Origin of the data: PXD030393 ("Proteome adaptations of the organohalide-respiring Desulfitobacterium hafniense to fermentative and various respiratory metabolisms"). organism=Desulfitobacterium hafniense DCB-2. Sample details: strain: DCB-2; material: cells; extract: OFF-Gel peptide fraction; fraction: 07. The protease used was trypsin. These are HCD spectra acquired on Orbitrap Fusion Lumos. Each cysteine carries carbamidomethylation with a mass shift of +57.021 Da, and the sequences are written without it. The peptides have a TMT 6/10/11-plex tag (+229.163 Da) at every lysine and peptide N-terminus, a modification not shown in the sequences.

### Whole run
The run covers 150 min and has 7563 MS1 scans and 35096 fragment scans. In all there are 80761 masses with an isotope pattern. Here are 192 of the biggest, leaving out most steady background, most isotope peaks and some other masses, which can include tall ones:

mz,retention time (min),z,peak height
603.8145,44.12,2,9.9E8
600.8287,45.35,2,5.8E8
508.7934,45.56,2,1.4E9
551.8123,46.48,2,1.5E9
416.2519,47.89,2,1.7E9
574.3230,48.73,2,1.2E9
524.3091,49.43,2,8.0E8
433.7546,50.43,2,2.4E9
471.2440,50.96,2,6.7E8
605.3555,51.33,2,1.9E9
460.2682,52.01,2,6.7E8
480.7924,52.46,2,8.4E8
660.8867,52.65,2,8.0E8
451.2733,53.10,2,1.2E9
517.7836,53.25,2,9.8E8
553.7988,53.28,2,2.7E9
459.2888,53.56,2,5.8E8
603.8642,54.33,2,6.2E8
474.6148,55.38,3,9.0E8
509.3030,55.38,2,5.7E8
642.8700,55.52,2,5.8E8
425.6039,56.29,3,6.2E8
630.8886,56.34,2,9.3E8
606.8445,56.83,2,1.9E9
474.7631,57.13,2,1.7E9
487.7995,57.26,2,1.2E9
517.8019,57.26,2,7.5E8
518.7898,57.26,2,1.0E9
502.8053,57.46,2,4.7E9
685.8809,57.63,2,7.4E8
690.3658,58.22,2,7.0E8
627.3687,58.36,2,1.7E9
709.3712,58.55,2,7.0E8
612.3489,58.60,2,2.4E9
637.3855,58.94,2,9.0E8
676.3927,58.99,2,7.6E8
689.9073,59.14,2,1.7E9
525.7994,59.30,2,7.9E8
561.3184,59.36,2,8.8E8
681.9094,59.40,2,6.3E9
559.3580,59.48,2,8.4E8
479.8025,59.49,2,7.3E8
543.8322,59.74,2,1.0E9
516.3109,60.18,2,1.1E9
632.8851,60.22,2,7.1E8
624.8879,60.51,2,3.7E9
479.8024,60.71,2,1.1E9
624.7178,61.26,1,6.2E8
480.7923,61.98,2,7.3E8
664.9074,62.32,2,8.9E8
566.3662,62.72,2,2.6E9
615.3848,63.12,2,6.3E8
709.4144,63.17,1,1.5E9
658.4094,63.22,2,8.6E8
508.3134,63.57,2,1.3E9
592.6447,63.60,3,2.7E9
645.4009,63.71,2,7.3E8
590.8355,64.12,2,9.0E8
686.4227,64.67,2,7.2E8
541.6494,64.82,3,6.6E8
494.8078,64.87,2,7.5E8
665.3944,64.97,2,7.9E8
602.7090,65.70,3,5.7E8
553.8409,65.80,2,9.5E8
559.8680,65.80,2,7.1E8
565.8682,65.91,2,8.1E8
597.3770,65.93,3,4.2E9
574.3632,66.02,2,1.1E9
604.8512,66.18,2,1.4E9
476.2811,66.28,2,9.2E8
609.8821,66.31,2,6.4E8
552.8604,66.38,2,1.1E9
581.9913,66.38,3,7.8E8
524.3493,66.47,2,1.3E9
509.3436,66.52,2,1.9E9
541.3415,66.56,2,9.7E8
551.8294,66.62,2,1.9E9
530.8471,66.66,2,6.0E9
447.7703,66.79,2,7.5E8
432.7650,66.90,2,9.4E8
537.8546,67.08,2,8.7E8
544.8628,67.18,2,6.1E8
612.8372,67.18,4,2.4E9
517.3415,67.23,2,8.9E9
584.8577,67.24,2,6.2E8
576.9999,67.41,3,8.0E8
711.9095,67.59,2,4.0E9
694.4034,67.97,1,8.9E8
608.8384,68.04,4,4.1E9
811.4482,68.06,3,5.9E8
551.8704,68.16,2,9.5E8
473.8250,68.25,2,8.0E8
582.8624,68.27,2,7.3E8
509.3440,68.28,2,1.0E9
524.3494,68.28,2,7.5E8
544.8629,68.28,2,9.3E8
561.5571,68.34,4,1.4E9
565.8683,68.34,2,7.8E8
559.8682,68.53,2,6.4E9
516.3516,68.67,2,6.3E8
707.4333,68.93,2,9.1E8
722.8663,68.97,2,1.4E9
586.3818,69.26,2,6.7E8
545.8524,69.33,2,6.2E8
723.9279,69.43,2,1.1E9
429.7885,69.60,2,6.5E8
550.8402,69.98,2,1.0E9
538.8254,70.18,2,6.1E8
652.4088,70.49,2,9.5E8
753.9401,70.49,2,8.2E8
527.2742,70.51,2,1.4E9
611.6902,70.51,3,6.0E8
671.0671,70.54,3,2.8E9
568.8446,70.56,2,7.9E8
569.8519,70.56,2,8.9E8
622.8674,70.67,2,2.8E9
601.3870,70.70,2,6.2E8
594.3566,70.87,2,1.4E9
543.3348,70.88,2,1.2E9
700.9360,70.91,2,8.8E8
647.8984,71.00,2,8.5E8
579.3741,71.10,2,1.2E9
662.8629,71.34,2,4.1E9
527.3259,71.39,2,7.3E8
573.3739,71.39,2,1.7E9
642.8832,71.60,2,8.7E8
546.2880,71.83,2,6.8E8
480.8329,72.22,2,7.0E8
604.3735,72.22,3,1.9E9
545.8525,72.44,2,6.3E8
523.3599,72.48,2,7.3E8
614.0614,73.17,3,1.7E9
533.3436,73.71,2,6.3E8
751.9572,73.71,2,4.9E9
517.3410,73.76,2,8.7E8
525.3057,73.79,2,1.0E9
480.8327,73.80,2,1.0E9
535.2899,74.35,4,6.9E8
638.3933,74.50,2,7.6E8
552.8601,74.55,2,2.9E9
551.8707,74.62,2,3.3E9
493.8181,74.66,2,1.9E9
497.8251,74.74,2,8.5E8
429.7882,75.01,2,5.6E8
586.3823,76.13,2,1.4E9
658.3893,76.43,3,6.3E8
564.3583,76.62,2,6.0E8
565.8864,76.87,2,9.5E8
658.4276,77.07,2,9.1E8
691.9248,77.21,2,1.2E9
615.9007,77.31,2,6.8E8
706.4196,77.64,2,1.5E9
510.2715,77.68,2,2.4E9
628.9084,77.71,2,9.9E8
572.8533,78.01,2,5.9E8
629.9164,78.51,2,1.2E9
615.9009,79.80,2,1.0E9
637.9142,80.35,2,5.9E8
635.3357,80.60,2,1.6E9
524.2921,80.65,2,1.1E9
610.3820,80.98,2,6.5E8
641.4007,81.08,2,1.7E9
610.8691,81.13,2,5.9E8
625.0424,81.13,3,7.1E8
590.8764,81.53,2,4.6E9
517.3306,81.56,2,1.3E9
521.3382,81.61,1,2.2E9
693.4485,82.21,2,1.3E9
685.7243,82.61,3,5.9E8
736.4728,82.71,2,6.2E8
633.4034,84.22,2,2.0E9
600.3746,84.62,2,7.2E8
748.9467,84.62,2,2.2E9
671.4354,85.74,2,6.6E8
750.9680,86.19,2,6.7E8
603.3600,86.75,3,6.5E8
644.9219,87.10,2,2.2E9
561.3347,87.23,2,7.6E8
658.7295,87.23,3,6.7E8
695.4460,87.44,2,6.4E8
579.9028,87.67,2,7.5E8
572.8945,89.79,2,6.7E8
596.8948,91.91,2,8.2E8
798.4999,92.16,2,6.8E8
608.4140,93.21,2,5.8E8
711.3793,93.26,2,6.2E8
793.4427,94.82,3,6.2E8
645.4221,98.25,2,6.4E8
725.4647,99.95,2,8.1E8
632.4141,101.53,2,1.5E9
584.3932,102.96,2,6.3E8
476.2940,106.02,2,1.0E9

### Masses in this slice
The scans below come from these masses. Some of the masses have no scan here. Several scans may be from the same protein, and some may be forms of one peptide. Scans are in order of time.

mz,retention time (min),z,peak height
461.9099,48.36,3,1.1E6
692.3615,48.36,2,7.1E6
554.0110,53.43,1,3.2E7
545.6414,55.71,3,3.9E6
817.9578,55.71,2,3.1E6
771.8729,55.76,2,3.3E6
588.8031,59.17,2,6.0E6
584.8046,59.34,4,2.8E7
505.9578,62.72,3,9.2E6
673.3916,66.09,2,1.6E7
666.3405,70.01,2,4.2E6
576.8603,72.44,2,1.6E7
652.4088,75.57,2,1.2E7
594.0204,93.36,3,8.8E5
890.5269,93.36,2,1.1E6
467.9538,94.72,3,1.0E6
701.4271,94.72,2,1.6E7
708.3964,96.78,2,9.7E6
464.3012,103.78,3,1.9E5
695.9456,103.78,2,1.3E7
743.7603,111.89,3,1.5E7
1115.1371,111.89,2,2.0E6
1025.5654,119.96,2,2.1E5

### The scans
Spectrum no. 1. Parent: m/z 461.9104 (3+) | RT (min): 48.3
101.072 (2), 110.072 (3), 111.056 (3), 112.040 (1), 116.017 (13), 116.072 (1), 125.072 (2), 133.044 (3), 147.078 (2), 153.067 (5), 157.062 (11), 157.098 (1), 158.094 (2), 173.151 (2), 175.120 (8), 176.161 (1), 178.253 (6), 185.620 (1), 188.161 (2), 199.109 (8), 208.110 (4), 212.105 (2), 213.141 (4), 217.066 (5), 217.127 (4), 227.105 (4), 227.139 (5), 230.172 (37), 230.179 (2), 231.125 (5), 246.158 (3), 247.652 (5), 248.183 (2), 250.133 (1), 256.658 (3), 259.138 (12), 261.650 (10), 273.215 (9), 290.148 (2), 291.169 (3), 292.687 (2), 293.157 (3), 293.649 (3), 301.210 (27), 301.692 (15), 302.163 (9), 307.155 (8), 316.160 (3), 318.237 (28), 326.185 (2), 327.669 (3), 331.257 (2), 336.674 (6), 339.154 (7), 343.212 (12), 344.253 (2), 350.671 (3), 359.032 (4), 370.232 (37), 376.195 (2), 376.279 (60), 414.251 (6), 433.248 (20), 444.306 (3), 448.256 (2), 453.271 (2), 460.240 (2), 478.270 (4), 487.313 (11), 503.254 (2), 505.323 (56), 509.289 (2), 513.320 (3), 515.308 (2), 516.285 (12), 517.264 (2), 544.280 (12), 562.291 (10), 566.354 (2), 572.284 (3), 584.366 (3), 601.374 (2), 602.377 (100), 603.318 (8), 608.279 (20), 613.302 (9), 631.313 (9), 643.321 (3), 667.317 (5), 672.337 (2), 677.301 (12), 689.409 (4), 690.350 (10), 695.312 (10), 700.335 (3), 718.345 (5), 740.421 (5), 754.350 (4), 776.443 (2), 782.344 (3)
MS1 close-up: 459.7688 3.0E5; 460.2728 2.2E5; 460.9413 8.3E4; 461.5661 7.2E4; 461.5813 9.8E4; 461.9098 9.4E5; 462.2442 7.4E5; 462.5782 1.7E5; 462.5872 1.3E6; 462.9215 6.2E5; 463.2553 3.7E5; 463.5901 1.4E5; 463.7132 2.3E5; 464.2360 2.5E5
Peaks accounted for: 376.279 y1; 505.323 y2; 602.377 y3; 301.692 y3++; 689.409 y4; 776.443 y5; 301.210 b1; 608.279 b3; 695.312 b4; 782.344 b5; 487.313 y2-H2O; 584.366 y3-H2O; 292.687 y3-H2O++; 544.280 b3-CH4SO; 631.313 b4-CH4SO; 677.301 b4-H2O; 718.345 b5-CH4SO; 273.215 a1; 433.248 a2; 667.317 a4; 754.350 a5; 199.109 internal PE-CO; 227.105 internal PE; 133.044 imm C(cam); 230.172 cleaved tag
Best hit: ACM[Oxidation]SSPEK
Certainty: 99%

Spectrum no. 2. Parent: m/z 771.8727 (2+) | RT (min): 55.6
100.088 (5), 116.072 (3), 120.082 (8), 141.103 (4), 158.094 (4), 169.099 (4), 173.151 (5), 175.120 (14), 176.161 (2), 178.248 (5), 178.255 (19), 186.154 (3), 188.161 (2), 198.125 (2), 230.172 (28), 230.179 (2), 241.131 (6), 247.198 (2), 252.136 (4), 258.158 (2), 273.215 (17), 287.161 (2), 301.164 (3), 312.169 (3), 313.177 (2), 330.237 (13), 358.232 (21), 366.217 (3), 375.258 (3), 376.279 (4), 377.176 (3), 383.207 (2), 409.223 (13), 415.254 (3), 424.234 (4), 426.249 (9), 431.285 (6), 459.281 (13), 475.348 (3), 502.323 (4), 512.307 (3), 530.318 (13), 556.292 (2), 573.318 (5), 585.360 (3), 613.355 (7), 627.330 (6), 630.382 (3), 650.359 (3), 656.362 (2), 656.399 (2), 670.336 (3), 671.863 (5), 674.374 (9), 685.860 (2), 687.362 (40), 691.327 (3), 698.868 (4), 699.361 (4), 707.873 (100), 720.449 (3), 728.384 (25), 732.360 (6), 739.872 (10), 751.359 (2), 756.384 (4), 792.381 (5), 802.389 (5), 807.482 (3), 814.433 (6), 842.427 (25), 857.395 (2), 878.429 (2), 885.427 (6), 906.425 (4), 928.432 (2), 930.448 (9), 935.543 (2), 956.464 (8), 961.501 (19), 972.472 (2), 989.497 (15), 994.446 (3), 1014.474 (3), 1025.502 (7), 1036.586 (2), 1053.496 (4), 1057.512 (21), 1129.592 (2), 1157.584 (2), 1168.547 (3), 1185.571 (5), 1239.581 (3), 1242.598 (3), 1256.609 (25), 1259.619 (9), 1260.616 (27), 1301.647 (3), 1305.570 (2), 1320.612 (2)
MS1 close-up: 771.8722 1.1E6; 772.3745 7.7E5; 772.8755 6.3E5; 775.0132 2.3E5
Peaks accounted for: 175.120 y1; 751.359 y6; 358.232 b1; 459.281 b2; 530.318 b3; 792.381 b5; 906.425 b6; 1053.496 b7; 158.094 y1-NH3; 258.158 y2-CH4SO; 426.249 y4-CH4SO; 573.318 y5-CH4SO; 687.362 y6-CH4SO; 802.389 y7-CH4SO; 512.307 b3-H2O; 613.355 b4-CH4SO; 728.384 b5-CH4SO; 842.427 b6-CH4SO; 989.497 b7-CH4SO; 1157.584 b9-CH4SO; 330.237 a1; 431.285 a2; 502.323 a3; 878.429 a6; 1025.502 a7; 739.872 parent-CH4SO++; 120.082 imm F; 230.172 cleaved tag
Best hit: QTAM[Oxidation]DNFPAM[Oxidation]R
Certainty: 90%

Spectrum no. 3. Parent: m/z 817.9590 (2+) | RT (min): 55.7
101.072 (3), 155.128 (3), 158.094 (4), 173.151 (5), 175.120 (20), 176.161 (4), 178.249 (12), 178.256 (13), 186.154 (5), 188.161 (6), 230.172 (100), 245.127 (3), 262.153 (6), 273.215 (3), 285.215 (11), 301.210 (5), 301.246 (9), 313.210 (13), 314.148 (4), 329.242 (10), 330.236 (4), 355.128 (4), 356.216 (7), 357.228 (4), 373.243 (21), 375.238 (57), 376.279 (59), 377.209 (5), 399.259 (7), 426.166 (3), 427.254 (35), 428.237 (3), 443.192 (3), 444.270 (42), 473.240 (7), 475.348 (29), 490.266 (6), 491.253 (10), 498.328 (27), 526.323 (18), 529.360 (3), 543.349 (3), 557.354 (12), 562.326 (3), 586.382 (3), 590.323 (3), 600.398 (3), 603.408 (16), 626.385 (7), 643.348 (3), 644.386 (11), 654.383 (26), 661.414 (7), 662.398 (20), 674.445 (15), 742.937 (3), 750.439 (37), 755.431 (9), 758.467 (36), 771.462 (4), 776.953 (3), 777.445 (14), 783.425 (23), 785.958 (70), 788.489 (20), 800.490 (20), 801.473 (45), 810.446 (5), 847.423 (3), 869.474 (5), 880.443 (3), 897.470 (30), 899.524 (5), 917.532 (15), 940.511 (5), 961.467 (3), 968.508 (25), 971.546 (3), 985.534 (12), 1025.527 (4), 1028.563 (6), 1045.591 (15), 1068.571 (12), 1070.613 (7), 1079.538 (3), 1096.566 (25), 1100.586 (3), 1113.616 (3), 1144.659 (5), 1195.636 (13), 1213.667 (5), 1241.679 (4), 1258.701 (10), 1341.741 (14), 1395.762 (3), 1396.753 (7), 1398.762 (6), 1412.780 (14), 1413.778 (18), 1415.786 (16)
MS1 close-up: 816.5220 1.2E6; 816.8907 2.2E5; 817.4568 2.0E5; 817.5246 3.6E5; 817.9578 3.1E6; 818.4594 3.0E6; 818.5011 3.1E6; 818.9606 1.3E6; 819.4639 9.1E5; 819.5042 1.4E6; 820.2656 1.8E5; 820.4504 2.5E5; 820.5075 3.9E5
Peaks accounted for: 376.279 y1; 475.348 y2; 603.408 y3; 674.445 y4; 788.489 y5; 917.532 y6; 1045.591 y7; 1144.659 y8; 1258.701 y9; 377.209 b1; 491.253 b2; 590.323 b3; 847.423 b5; 961.467 b6; 586.382 y3-NH3; 771.462 y5-NH3; 899.524 y6-H2O; 1028.563 y7-NH3; 1241.679 y9-NH3; 427.254 b2-CH4SO; 473.240 b2-H2O; 526.323 b3-CH4SO; 654.383 b4-CH4SO; 783.425 b5-CH4SO; 897.470 b6-CH4SO; 968.508 b7-CH4SO; 1096.566 b8-CH4SO; 1195.636 b9-CH4SO; 562.326 a3; 785.958 parent-CH4SO++; 101.072 imm Q; 230.172 cleaved tag
Best hit: M[Oxidation]NVQENAQVK
Certainty: 99%

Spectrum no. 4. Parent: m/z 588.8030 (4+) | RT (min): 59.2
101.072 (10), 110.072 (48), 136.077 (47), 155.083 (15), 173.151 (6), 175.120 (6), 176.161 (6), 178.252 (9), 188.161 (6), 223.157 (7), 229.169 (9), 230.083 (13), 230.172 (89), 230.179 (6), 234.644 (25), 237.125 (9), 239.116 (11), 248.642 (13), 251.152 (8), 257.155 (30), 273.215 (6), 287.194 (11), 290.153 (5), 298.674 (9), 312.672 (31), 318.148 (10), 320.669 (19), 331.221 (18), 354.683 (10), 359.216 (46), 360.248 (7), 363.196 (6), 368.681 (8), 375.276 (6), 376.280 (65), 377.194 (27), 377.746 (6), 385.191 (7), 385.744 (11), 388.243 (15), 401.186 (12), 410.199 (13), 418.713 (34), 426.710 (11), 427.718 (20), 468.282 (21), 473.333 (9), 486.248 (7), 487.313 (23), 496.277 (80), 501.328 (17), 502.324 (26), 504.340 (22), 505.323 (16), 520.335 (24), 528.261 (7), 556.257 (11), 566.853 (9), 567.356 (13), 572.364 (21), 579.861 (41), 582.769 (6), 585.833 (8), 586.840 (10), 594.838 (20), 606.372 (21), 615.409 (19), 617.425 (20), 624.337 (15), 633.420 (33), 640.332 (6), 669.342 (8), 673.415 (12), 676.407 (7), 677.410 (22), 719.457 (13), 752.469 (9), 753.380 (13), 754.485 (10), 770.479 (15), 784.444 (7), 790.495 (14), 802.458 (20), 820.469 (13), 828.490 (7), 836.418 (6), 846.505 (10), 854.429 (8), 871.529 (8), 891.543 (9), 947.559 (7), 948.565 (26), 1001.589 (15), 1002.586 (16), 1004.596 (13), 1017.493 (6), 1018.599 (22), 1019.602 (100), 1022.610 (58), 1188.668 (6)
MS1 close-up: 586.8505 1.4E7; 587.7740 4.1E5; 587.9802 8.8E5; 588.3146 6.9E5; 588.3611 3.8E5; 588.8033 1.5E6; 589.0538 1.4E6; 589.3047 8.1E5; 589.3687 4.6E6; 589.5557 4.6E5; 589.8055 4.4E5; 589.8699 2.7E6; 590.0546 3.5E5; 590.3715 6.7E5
Peaks accounted for: 376.280 y1; 504.340 y2; 617.425 y3; 754.485 y4; 377.746 y4++; 1018.599 y6; 1188.668 y8; 594.838 y8++; 359.216 b1; 496.277 b2; 248.642 b2++; 624.337 b3; 312.672 b3++; 753.380 b4; 377.194 b4++; 854.429 b5; 427.718 b5++; 1017.493 b6; 582.769 b7++; 487.313 y2-NH3; 585.833 y8-H2O++; 368.681 b4-NH3++; 836.418 b5-H2O; 418.713 b5-H2O++; 331.221 a1; 468.282 a2; 101.072 imm Q; 110.072 imm H; 136.077 imm Y; 230.172 cleaved tag
Best hit: EHQETYM[Oxidation]P[Oxidation]GYTHLQK
Certainty: 40%
Could also be: EHQETYM[Oxidation]PGYTH[Oxidation]LQK [30%]
The doubt is over which residue is modified.

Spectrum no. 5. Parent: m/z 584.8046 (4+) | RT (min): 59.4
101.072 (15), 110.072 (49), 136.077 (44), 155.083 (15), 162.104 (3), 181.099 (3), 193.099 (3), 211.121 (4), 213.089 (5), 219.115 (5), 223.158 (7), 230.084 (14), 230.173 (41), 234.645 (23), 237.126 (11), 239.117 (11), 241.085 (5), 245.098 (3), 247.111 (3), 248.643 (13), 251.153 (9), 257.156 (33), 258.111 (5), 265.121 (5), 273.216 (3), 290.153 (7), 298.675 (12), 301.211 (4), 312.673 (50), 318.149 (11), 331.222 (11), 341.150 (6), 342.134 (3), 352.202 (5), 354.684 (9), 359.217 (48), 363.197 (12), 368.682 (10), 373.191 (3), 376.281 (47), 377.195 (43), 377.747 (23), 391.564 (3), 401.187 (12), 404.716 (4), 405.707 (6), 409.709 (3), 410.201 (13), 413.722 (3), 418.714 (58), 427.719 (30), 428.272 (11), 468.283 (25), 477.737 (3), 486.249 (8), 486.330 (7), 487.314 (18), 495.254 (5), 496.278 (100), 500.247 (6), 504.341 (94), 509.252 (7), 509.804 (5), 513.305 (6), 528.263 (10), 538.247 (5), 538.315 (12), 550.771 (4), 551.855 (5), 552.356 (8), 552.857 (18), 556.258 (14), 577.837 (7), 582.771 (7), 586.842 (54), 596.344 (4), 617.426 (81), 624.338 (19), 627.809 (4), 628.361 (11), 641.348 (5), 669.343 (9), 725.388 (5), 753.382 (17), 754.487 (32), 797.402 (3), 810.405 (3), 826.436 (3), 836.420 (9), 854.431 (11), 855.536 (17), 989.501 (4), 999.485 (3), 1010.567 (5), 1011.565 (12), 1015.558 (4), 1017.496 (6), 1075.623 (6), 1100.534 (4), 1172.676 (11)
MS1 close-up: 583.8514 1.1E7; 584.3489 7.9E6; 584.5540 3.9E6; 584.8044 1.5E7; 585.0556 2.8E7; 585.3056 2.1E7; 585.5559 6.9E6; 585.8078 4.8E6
Peaks accounted for: 376.281 y1; 504.341 y2; 617.426 y3; 754.487 y4; 377.747 y4++; 855.536 y5; 428.272 y5++; 509.804 y6++; 1075.623 y7; 538.315 y7++; 1172.676 y8; 586.842 y8++; 391.564 y8+++; 989.501 y14++; 495.254 y14++++; 359.217 b1; 496.278 b2; 248.643 b2++; 624.338 b3; 312.673 b3++; 753.382 b4; 377.195 b4++; 854.431 b5; 427.719 b5++; 1017.496 b6; 509.252 b6++; 582.771 b7++; 486.330 y2-H2O; 487.314 y2-NH3; 577.837 y8-H2O++; 368.682 b4-NH3++; 836.420 b5-H2O; 418.714 b5-H2O++; 999.485 b6-H2O; 500.247 b6-H2O++; 1100.534 b7-CH4SO; 331.222 a1; 468.283 a2; 596.344 a3; 725.388 a4; 826.436 a5; 155.083 internal PG; 211.121 internal TH-CO; 223.158 internal HL-CO; 237.126 internal TY-CO; 239.117 internal TH; 245.098 internal M[Oxidation]P; 247.111 internal TY-H2O; 251.153 internal HL; 258.111 internal QE; 265.121 internal TY; 318.149 internal PGY; 352.202 internal THL; 556.258 internal PGYTH; 669.343 internal PGYTHL; 101.072 imm Q; 110.072 imm H; 136.077 imm Y; 230.173 cleaved tag
Best hit: EHQETYM[Oxidation]PGYTHLQK
Certainty: 99%

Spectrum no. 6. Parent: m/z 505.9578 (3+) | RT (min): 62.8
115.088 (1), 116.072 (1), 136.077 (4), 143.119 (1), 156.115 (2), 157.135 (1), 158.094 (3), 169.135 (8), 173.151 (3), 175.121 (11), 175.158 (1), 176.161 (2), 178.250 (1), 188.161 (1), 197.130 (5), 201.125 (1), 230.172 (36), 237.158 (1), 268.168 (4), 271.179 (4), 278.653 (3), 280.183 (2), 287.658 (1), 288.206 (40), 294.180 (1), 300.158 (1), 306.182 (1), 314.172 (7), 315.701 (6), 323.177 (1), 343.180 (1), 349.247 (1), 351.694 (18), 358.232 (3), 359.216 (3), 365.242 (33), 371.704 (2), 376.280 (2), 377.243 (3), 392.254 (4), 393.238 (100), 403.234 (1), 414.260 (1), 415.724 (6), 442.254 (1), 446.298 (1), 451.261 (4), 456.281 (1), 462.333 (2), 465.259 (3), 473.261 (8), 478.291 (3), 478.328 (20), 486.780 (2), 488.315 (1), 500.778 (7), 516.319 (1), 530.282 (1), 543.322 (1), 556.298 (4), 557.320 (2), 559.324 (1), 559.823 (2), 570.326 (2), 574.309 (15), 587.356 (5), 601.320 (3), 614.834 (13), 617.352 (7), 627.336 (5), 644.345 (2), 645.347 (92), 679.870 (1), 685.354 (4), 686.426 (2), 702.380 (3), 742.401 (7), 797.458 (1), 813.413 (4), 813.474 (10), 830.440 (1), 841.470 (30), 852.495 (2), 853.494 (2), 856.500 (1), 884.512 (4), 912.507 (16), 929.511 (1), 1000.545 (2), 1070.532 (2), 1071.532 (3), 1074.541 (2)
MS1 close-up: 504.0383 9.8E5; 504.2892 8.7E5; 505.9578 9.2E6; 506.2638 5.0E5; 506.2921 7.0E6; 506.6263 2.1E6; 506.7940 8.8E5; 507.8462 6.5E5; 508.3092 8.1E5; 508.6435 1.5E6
Peaks accounted for: 175.121 y1; 288.206 y2; 403.234 y3; 516.319 y4; 686.426 y6; 237.158 b2++; 587.356 b3; 294.180 b3++; 702.380 b4; 351.694 b4++; 830.440 b5; 415.724 b5++; 929.511 b6; 465.259 b6++; 1000.545 b7; 500.778 b7++; 557.320 b8++; 614.834 b9++; 158.094 y1-NH3; 271.179 y2-NH3; 797.458 y7-NH3; 456.281 b2-NH3; 570.326 b3-NH3; 685.354 b4-NH3; 343.180 b4-NH3++; 813.413 b5-NH3; 300.158 internal ALD; 230.172 cleaved tag
Best hit: SRNDQVALDLR
Certainty: 99%

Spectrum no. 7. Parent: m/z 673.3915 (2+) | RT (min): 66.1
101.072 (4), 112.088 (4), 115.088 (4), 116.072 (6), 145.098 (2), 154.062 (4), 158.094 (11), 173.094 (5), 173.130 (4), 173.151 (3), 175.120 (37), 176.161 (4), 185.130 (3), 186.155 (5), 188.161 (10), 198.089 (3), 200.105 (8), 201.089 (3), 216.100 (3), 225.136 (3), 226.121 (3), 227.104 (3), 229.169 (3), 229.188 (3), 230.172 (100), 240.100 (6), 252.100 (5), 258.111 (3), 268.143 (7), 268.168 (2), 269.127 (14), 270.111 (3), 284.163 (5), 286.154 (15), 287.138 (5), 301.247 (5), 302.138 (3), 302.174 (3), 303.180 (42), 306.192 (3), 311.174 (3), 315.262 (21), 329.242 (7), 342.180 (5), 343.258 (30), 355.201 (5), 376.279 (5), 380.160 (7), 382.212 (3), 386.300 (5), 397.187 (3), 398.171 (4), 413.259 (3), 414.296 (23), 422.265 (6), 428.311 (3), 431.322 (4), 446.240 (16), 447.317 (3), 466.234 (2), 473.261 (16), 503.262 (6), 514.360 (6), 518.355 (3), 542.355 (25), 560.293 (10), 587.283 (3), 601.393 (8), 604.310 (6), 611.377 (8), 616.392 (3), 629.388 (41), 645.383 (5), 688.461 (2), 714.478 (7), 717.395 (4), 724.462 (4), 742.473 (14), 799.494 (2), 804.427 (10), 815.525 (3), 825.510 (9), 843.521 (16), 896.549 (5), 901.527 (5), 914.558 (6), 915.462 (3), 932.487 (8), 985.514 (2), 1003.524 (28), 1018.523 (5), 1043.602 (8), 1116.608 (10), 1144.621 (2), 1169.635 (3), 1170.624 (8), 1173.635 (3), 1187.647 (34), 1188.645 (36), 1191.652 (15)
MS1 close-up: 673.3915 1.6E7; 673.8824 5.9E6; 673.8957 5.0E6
Peaks accounted for: 175.120 y1; 303.180 y2; 503.262 y4; 604.310 y5; 717.395 y6; 804.427 y7; 932.487 y8; 1003.524 y9; 343.258 b1; 414.296 b2; 542.355 b3; 629.388 b4; 742.473 b5; 843.521 b6; 914.558 b7; 1043.602 b8; 158.094 y1-NH3; 286.154 y2-NH3; 587.283 y5-NH3; 915.462 y8-NH3; 985.514 y9-H2O; 611.377 b4-H2O; 724.462 b5-H2O; 825.510 b6-H2O; 896.549 b7-H2O; 315.262 a1; 386.300 a2; 514.360 a3; 601.393 a4; 714.478 a5; 815.525 a6; 145.098 internal TA-CO; 173.094 internal TA; 198.089 internal QS-H2O; 200.105 internal AQ; 201.089 internal AE; 216.100 internal QS; 240.100 internal EQ-H2O; 258.111 internal EQ; 269.127 internal AQS-H2O; 284.163 internal SIT-H2O; 287.138 internal AQS; 302.138 internal TAE; 302.174 internal SIT; 101.072 imm Q; 112.088 imm R-NH3; 230.172 cleaved tag
Best hit: LAQSITAEQR
Certainty: 99%

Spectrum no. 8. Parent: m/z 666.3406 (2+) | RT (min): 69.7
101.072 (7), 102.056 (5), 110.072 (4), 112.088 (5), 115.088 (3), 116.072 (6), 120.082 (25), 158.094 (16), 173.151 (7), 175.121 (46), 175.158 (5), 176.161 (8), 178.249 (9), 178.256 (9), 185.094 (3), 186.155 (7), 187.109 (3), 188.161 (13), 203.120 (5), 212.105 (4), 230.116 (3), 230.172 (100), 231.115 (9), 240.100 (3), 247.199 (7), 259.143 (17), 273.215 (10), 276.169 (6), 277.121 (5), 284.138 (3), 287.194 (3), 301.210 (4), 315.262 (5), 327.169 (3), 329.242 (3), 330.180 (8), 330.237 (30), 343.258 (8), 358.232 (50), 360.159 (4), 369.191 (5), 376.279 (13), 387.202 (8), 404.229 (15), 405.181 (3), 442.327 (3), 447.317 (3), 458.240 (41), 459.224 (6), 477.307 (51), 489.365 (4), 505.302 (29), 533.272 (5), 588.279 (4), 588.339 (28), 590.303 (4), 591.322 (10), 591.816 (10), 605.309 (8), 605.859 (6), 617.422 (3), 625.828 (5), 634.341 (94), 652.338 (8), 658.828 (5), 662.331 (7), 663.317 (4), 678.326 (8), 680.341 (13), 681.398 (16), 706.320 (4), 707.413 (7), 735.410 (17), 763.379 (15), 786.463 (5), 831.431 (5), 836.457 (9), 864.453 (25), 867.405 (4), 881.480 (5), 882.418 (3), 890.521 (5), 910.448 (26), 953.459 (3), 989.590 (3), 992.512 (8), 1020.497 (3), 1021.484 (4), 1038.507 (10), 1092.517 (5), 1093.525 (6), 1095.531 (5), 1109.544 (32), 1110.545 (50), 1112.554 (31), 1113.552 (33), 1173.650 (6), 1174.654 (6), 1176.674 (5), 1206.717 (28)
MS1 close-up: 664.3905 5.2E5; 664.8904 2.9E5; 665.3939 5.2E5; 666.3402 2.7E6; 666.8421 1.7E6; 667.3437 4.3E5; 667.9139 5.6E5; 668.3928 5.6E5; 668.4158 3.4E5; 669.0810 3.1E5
Peaks accounted for: 175.121 y1; 276.169 y2; 404.229 y3; 533.272 y4; 680.341 y5; 358.232 b1; 505.302 b2; 652.338 b3; 158.094 y1-NH3; 259.143 y2-NH3; 387.202 y3-NH3; 662.331 y5-H2O; 663.317 y5-NH3; 763.379 y6-CH4SO; 588.339 b3-CH4SO; 735.410 b4-CH4SO; 864.453 b5-CH4SO; 910.448 b5-H2O; 992.512 b6-CH4SO; 1038.507 b6-H2O; 330.237 a1; 477.307 a2; 634.341 parent-CH4SO++; 405.181 internal FEQ; 101.072 imm Q; 102.056 imm E; 112.088 imm R-NH3; 120.082 imm F; 230.172 cleaved tag
Best hit: QFM[Oxidation]FEQTR
Certainty: 99%

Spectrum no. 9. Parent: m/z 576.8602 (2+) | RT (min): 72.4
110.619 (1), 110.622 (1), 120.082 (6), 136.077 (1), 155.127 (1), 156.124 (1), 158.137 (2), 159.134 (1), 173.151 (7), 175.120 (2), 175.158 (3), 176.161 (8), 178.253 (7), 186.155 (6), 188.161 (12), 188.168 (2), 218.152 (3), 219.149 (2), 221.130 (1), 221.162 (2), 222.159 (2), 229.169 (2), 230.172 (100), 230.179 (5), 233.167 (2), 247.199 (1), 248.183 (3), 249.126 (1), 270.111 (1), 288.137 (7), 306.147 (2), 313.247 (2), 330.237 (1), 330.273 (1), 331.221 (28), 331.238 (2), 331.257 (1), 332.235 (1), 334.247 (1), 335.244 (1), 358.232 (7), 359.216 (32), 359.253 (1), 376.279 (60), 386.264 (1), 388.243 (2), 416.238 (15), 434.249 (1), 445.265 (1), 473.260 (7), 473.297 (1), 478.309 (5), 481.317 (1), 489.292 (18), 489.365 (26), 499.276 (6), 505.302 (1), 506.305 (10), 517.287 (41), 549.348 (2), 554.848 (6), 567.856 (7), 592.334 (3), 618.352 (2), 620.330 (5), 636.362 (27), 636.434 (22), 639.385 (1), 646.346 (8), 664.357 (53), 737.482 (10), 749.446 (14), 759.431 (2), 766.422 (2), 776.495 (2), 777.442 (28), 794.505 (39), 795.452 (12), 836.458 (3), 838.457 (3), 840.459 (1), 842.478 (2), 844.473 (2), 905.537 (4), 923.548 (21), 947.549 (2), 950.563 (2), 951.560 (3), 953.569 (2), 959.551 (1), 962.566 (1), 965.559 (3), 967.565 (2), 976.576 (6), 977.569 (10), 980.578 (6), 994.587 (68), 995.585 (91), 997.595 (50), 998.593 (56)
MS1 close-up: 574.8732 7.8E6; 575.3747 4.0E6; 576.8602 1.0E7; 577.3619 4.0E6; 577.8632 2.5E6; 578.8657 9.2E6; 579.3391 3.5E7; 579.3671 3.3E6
Peaks accounted for: nothing assigned
Best hit: unassigned

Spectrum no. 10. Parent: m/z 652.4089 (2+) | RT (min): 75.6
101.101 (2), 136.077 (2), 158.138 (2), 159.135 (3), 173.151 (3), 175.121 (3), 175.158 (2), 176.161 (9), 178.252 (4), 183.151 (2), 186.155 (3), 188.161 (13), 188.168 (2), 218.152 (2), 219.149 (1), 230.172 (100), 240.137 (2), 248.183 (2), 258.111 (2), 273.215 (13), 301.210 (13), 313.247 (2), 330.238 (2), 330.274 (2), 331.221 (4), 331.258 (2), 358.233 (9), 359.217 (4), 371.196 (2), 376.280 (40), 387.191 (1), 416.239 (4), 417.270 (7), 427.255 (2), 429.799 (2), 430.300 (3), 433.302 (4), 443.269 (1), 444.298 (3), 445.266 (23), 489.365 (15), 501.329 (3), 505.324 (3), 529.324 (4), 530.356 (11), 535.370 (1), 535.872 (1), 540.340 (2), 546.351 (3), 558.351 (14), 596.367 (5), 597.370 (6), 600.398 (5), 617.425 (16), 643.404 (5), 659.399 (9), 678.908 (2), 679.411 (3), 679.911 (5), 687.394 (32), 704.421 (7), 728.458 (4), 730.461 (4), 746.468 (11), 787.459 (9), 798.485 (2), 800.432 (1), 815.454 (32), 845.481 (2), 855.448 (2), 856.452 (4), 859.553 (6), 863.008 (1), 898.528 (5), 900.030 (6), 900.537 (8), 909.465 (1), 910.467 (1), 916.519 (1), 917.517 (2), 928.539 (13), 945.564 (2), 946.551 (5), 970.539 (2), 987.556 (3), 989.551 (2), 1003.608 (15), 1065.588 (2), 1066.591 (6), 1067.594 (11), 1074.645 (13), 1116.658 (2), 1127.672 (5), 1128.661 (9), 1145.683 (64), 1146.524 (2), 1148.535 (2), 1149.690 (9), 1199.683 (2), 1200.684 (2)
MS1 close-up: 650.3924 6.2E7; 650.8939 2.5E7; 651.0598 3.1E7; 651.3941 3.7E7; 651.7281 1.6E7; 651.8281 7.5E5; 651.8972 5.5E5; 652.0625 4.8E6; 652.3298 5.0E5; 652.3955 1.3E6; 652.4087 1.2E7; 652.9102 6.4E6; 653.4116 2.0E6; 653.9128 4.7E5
Peaks accounted for: 376.280 y1; 489.365 y2; 617.425 y3; 746.468 y4; 859.553 y5; 1003.608 y7; 301.210 b1; 358.233 b2; 445.266 b3; 558.351 b4; 687.394 b5; 815.454 b6; 928.539 b7; 600.398 y3-NH3; 728.458 y4-H2O; 427.255 b3-H2O; 540.340 b4-H2O; 273.215 a1; 330.238 a2; 417.270 a3; 530.356 a4; 659.399 a5; 787.459 a6; 643.404 parent-H2O++; 371.196 internal LEQ; 387.191 internal GSLE; 230.172 cleaved tag
Best hit: AGSLEQLK
Certainty: 99%

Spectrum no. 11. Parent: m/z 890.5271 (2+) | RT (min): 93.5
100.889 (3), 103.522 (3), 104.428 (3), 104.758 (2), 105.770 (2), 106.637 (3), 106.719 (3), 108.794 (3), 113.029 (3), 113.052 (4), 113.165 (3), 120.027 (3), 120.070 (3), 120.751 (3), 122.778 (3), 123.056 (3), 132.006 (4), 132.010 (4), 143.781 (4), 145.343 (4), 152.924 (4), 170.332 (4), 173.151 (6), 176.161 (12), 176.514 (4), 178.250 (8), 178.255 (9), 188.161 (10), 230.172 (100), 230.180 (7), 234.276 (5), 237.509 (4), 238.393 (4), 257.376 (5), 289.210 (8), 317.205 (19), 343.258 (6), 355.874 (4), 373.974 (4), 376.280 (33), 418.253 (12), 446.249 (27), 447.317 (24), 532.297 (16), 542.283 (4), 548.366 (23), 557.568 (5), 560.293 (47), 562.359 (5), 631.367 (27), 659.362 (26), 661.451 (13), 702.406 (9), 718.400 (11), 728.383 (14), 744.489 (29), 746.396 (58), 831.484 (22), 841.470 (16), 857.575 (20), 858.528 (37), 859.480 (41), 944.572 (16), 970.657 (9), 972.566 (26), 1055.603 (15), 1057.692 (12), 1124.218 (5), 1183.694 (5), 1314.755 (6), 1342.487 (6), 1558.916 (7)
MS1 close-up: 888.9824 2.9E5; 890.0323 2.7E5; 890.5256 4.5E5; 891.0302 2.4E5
Peaks accounted for: 376.280 y1; 447.317 y2; 548.366 y3; 661.451 y4; 317.205 b1; 446.249 b2; 560.293 b3; 659.362 b4; 746.396 b5; 859.480 b6; 972.566 b7; 744.489 y5-CH4SO; 857.575 y6-CH4SO; 970.657 y7-CH4SO; 1057.692 y8-CH4SO; 542.283 b3-H2O; 728.383 b5-H2O; 841.470 b6-H2O; 1055.603 b8-CH4SO; 289.210 a1; 418.253 a2; 532.297 a3; 631.367 a4; 718.400 a5; 831.484 a6; 944.572 a7; 858.528 parent-CH4SO++; 230.172 cleaved tag
Best hit: SENVSIIM[Oxidation]LTAK
Certainty: 99%

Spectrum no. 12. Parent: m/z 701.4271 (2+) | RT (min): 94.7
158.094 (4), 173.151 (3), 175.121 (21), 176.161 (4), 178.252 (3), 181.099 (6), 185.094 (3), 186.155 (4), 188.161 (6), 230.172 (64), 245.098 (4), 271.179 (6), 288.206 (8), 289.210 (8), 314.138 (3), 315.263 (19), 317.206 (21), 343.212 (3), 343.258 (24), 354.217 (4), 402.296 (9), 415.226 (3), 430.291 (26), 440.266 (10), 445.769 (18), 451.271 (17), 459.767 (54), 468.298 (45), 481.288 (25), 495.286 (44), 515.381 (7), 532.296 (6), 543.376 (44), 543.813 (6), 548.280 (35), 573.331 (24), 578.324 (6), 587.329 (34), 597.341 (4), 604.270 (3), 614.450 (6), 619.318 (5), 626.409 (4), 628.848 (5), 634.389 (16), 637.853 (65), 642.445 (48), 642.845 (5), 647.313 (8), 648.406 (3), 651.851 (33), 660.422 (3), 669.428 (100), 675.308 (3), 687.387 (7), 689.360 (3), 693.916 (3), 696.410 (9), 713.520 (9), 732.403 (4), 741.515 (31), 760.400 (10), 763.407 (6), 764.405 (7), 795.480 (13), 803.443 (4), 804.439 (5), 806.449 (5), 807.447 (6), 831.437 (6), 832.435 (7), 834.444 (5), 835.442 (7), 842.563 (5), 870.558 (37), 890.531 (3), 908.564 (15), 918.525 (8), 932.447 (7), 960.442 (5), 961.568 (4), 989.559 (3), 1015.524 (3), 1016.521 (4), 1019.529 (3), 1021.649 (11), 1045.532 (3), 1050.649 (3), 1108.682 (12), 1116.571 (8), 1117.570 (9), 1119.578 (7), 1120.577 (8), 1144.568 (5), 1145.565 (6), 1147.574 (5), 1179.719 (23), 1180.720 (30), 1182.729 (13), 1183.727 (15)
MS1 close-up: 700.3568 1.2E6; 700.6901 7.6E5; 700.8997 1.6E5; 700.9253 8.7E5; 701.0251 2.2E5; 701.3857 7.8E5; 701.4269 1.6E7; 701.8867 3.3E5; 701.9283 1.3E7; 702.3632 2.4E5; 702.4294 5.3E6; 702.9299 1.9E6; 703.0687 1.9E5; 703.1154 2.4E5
Peaks accounted for: 175.121 y1; 288.206 y2; 532.296 y4; 317.206 b1; 430.291 b2; 543.376 b3; 642.445 b4; 741.515 b5; 870.558 b6; 158.094 y1-NH3; 271.179 y2-NH3; 468.298 y4-CH4SO; 597.341 y5-CH4SO; 696.410 y6-CH4SO; 795.480 y7-CH4SO; 908.564 y8-CH4SO; 1021.649 y9-CH4SO; 1050.649 b8-CH4SO; 289.210 a1; 402.296 a2; 515.381 a3; 614.450 a4; 713.520 a5; 842.563 a6; 669.428 parent-CH4SO++; 230.172 cleaved tag
Best hit: SLLVVEPM[Oxidation]LR
Certainty: 99%

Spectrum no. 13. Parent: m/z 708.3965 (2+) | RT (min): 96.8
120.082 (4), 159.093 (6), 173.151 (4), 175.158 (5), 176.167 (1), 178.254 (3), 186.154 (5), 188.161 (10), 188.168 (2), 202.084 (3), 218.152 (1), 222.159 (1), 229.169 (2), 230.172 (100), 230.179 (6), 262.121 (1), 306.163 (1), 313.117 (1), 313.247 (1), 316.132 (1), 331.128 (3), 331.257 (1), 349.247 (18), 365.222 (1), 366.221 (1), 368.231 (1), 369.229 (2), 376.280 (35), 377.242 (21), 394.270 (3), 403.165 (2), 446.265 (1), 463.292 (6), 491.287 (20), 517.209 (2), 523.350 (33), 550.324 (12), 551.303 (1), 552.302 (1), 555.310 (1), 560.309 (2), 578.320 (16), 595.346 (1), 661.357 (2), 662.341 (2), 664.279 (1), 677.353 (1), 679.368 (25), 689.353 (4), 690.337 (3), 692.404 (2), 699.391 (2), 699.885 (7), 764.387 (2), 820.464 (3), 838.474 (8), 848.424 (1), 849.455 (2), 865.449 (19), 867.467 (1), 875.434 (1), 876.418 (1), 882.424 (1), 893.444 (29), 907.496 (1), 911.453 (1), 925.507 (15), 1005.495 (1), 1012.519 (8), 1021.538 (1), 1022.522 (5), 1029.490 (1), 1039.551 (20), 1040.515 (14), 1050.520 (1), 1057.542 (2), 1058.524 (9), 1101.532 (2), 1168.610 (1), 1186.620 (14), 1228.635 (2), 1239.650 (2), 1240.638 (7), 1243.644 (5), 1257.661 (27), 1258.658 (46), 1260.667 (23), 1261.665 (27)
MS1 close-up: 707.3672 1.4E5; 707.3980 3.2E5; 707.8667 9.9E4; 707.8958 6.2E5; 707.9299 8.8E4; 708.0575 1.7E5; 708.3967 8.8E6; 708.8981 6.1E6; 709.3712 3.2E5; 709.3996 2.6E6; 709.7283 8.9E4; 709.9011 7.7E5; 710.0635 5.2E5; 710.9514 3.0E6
Peaks accounted for: 376.280 y1; 523.350 y2; 838.474 y4; 925.507 y5; 1039.551 y6; 377.242 b1; 491.287 b2; 578.320 b3; 893.444 b5; 1040.515 b6; 692.404 y3-NH3; 820.464 y4-H2O; 907.496 y5-H2O; 1021.538 y6-H2O; 1022.522 y6-NH3; 560.309 b3-H2O; 689.353 b4-H2O; 690.337 b4-NH3; 875.434 b5-H2O; 876.418 b5-NH3; 349.247 a1; 463.292 a2; 550.324 a3; 865.449 a5; 1012.519 a6; 699.391 parent-H2O++; 699.885 parent-NH3++; 202.084 internal NS; 313.117 internal NSE-H2O; 316.132 internal EW; 331.128 internal NSE; 403.165 internal SEW; 517.209 internal NSEW; 120.082 imm F; 159.093 imm W; 230.172 cleaved tag
Best hit: FNSEWFK
Certainty: 98%

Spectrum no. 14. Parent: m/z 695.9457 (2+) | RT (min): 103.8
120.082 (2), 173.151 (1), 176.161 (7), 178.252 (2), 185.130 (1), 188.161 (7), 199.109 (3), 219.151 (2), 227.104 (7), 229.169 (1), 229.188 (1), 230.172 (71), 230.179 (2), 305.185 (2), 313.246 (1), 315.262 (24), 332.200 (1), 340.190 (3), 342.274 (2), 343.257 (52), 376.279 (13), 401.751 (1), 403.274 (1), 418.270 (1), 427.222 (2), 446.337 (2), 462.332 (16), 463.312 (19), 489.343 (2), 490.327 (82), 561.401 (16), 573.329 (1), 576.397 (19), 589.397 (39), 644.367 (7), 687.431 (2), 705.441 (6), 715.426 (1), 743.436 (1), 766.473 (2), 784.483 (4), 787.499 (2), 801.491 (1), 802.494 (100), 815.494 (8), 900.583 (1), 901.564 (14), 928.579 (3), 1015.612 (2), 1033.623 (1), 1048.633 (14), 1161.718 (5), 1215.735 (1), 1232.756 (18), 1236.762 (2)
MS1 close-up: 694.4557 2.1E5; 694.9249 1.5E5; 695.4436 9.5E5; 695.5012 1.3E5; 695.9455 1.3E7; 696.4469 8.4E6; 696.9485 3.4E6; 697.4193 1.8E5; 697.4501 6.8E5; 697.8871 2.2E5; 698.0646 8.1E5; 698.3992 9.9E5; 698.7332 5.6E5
Peaks accounted for: 376.279 y1; 463.312 y2; 576.397 y3; 705.441 y4; 802.494 y5; 401.751 y5++; 901.564 y6; 1048.633 y7; 343.257 b1; 490.327 b2; 589.397 b3; 815.494 b5; 928.579 b6; 1015.612 b7; 784.483 y5-H2O; 315.262 a1; 462.332 a2; 561.401 a3; 787.499 a5; 900.583 a6; 687.431 parent-NH3++; 199.109 internal PE-CO; 227.104 internal PE; 340.190 internal PEL; 427.222 internal PELS; 120.082 imm F; 230.172 cleaved tag
Best hit: LFVPELSK
Certainty: 99%

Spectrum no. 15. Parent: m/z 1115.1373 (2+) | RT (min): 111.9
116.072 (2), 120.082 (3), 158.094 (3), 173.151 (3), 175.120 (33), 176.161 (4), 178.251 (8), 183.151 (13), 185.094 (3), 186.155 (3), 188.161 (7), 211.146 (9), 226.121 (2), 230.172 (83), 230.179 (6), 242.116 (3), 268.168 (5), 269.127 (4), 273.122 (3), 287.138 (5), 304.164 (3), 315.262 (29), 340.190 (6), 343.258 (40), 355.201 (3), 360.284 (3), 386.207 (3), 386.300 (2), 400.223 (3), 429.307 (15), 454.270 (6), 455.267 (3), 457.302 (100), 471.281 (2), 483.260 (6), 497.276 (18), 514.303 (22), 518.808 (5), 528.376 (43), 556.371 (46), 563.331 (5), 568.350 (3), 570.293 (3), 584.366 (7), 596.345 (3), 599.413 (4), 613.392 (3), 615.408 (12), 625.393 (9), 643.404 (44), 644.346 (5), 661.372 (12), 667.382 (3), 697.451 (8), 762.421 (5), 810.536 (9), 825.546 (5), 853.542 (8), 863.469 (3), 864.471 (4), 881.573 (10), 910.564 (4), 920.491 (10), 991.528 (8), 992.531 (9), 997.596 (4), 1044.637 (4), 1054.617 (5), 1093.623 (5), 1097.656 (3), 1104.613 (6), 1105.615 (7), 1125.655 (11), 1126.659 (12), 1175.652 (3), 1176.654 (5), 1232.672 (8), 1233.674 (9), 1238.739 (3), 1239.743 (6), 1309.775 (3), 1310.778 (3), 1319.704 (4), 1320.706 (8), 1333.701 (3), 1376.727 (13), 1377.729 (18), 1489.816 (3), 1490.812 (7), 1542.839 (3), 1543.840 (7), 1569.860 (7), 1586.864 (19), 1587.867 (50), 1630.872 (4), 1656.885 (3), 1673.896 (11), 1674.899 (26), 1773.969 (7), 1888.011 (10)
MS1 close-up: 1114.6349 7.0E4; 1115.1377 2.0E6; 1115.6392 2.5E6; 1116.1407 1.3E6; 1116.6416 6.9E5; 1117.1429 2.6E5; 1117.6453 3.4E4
Peaks accounted for: 175.120 y1; 304.164 y2; 514.303 y4; 661.372 y5; 762.421 y6; 863.469 y7; 920.491 y8; 991.528 y9; 1104.613 y10; 1175.652 y11; 1232.672 y12; 1319.704 y13; 1376.727 y14; 1489.816 y15; 1586.864 y16; 1673.896 y17; 343.258 b1; 457.302 b2; 556.371 b3; 643.404 b4; 853.542 b6; 910.564 b7; 997.596 b8; 1054.617 b9; 1125.655 b10; 1238.739 b11; 1309.775 b12; 158.094 y1-NH3; 287.138 y2-NH3; 400.223 y3-NH3; 497.276 y4-NH3; 644.346 y5-NH3; 1656.885 y17-NH3; 625.393 b4-H2O; 315.262 a1; 429.307 a2; 528.376 a3; 615.408 a4; 825.546 a6; 1097.656 a10; 183.151 internal PL-CO; 185.094 internal SP; 211.146 internal PL; 268.168 internal PLG; 273.122 internal GSGA; 340.190 internal PLE; 355.201 internal SPLG; 483.260 internal PLGSGA; 120.082 imm F; 230.172 cleaved tag; 992.531 y9 iso1; 1105.615 y10 iso1; 1126.659 b10 iso1; 1233.674 y12 iso1; 1310.778 b12 iso1; 1377.729 y14 iso1
Best hit: LNVSPLGSGALAGTTFPLER
Certainty: 99%

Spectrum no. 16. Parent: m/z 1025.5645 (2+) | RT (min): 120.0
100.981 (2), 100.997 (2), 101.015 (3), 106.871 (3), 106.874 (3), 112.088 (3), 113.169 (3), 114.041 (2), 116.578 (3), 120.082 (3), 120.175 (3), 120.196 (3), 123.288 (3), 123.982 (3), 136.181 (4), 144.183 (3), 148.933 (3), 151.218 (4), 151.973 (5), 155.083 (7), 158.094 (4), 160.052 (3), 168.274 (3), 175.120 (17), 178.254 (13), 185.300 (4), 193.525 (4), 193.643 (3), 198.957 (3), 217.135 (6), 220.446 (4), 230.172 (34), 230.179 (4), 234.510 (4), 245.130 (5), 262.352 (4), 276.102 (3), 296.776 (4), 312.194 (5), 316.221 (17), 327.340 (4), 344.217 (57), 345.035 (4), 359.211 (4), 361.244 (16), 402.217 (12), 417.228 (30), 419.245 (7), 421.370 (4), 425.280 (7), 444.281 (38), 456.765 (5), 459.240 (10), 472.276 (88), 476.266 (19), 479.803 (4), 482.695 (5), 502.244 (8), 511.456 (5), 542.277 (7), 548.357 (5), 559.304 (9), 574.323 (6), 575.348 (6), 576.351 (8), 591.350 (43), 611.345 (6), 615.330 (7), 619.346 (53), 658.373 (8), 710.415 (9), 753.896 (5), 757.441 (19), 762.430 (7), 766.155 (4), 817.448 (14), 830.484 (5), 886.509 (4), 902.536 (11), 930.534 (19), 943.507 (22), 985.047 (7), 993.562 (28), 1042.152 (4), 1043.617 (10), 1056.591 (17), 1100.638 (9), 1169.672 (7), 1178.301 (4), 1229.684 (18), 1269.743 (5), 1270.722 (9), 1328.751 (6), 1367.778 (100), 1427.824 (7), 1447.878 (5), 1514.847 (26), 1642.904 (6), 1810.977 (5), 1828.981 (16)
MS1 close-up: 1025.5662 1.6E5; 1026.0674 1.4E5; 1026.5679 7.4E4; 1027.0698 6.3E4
Peaks accounted for: 175.120 y1; 419.245 y3; 476.266 y4; 344.217 b1; 472.276 b2; 619.346 b3; 817.448 b5; 930.534 b6; 1043.617 b7; 1100.638 b8; 1229.684 b9; 1328.751 b10; 1427.824 b11; 158.094 y1-NH3; 402.217 y3-NH3; 459.240 y4-NH3; 559.304 y5-CH4SO; 658.373 y6-CH4SO; 757.441 y7-CH4SO; 943.507 y9-CH4SO; 1056.591 y10-CH4SO; 1169.672 y11-CH4SO; 1270.722 y12-CH4SO; 1367.778 y13-CH4SO; 1514.847 y14-CH4SO; 1642.904 y15-CH4SO; 316.221 a1; 444.281 a2; 591.350 a3; 902.536 a6; 993.562 parent-CH4SO++; 155.083 internal GP; 217.135 internal FP-CO; 245.130 internal FP; 312.194 internal PTL; 425.280 internal PTLL; 611.345 internal PTLLGE; 112.088 imm R-NH3; 120.082 imm F; 230.172 cleaved tag
Best hit: NQFPTLLGEVVM[Oxidation]GPFR
Certainty: 99%

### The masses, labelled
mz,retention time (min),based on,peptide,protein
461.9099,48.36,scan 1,ACM[Oxidation]SSPEK,Radical SAM domain protein (B8FTU8)
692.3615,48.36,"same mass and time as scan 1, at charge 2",ACM[Oxidation]SSPEK,Radical SAM domain protein (B8FTU8)
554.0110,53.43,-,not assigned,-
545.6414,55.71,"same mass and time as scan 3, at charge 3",M[Oxidation]NVQENAQVK,DUF2798 domain-containing protein (B8FQJ1)
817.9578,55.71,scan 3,M[Oxidation]NVQENAQVK,DUF2798 domain-containing protein (B8FQJ1)
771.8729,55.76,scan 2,QTAM[Oxidation]DNFPAM[Oxidation]R,Extracellular solute-binding protein family 3 (B8FT93)
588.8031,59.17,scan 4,EHQETYM[Oxidation]P[Oxidation]GYTHLQK (only a guess),"argH, if the peptide is right"
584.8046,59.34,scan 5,EHQETYM[Oxidation]PGYTHLQK,argH
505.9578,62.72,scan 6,SRNDQVALDLR,argH
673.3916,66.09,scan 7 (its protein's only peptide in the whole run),LAQSITAEQR,"Transcriptional regulator, AraC family (B8FSS1) (rests on one peptide)"
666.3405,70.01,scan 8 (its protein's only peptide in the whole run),QFM[Oxidation]FEQTR,fliP (rests on one peptide)
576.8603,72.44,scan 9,not assigned,-
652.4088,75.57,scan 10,AGSLEQLK,Trigger factor domain protein (B8FW02)
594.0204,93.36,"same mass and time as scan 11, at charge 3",SENVSIIM[Oxidation]LTAK,Stage 0 sporulation protein A homolog (B8FYH8)
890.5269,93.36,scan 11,SENVSIIM[Oxidation]LTAK,Stage 0 sporulation protein A homolog (B8FYH8)
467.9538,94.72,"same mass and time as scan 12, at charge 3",SLLVVEPM[Oxidation]LR,argH
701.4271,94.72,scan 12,SLLVVEPM[Oxidation]LR,argH
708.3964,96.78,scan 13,FNSEWFK,Radical SAM domain protein (B8FTU8)
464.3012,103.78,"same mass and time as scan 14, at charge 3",LFVPELSK,Trigger factor domain protein (B8FW02)
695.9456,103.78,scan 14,LFVPELSK,Trigger factor domain protein (B8FW02)
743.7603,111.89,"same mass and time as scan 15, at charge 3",LNVSPLGSGALAGTTFPLER,argH
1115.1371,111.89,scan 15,LNVSPLGSGALAGTTFPLER,argH
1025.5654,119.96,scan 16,NQFPTLLGEVVM[Oxidation]GPFR,Stage 0 sporulation protein A homolog (B8FYH8)

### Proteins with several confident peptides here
- Scans 1 and 13: 2 peptides of Radical SAM domain protein (Dhaf_4182, B8FTU8). These scans cover residues 72-78 and 294-301 of its 367 residues.
- Scans 5, 6, 12 and 15: 4 peptides of Argininosuccinate lyase (argH, B8FWX3). These scans cover residues 107-117, 144-158, 189-208 and 337-346 of its 461 residues. Scan 4 may belong here too.
- Scans 10 and 14: 2 peptides of Trigger factor domain protein (Dhaf_0724, B8FW02). These scans cover residues 65-72 and 149-156 of its 319 residues.
- Scans 11 and 16: 2 peptides of Stage 0 sporulation protein A homolog (Dhaf_1005, B8FYH8). These scans cover residues 75-86 and 123-138 of its 227 residues.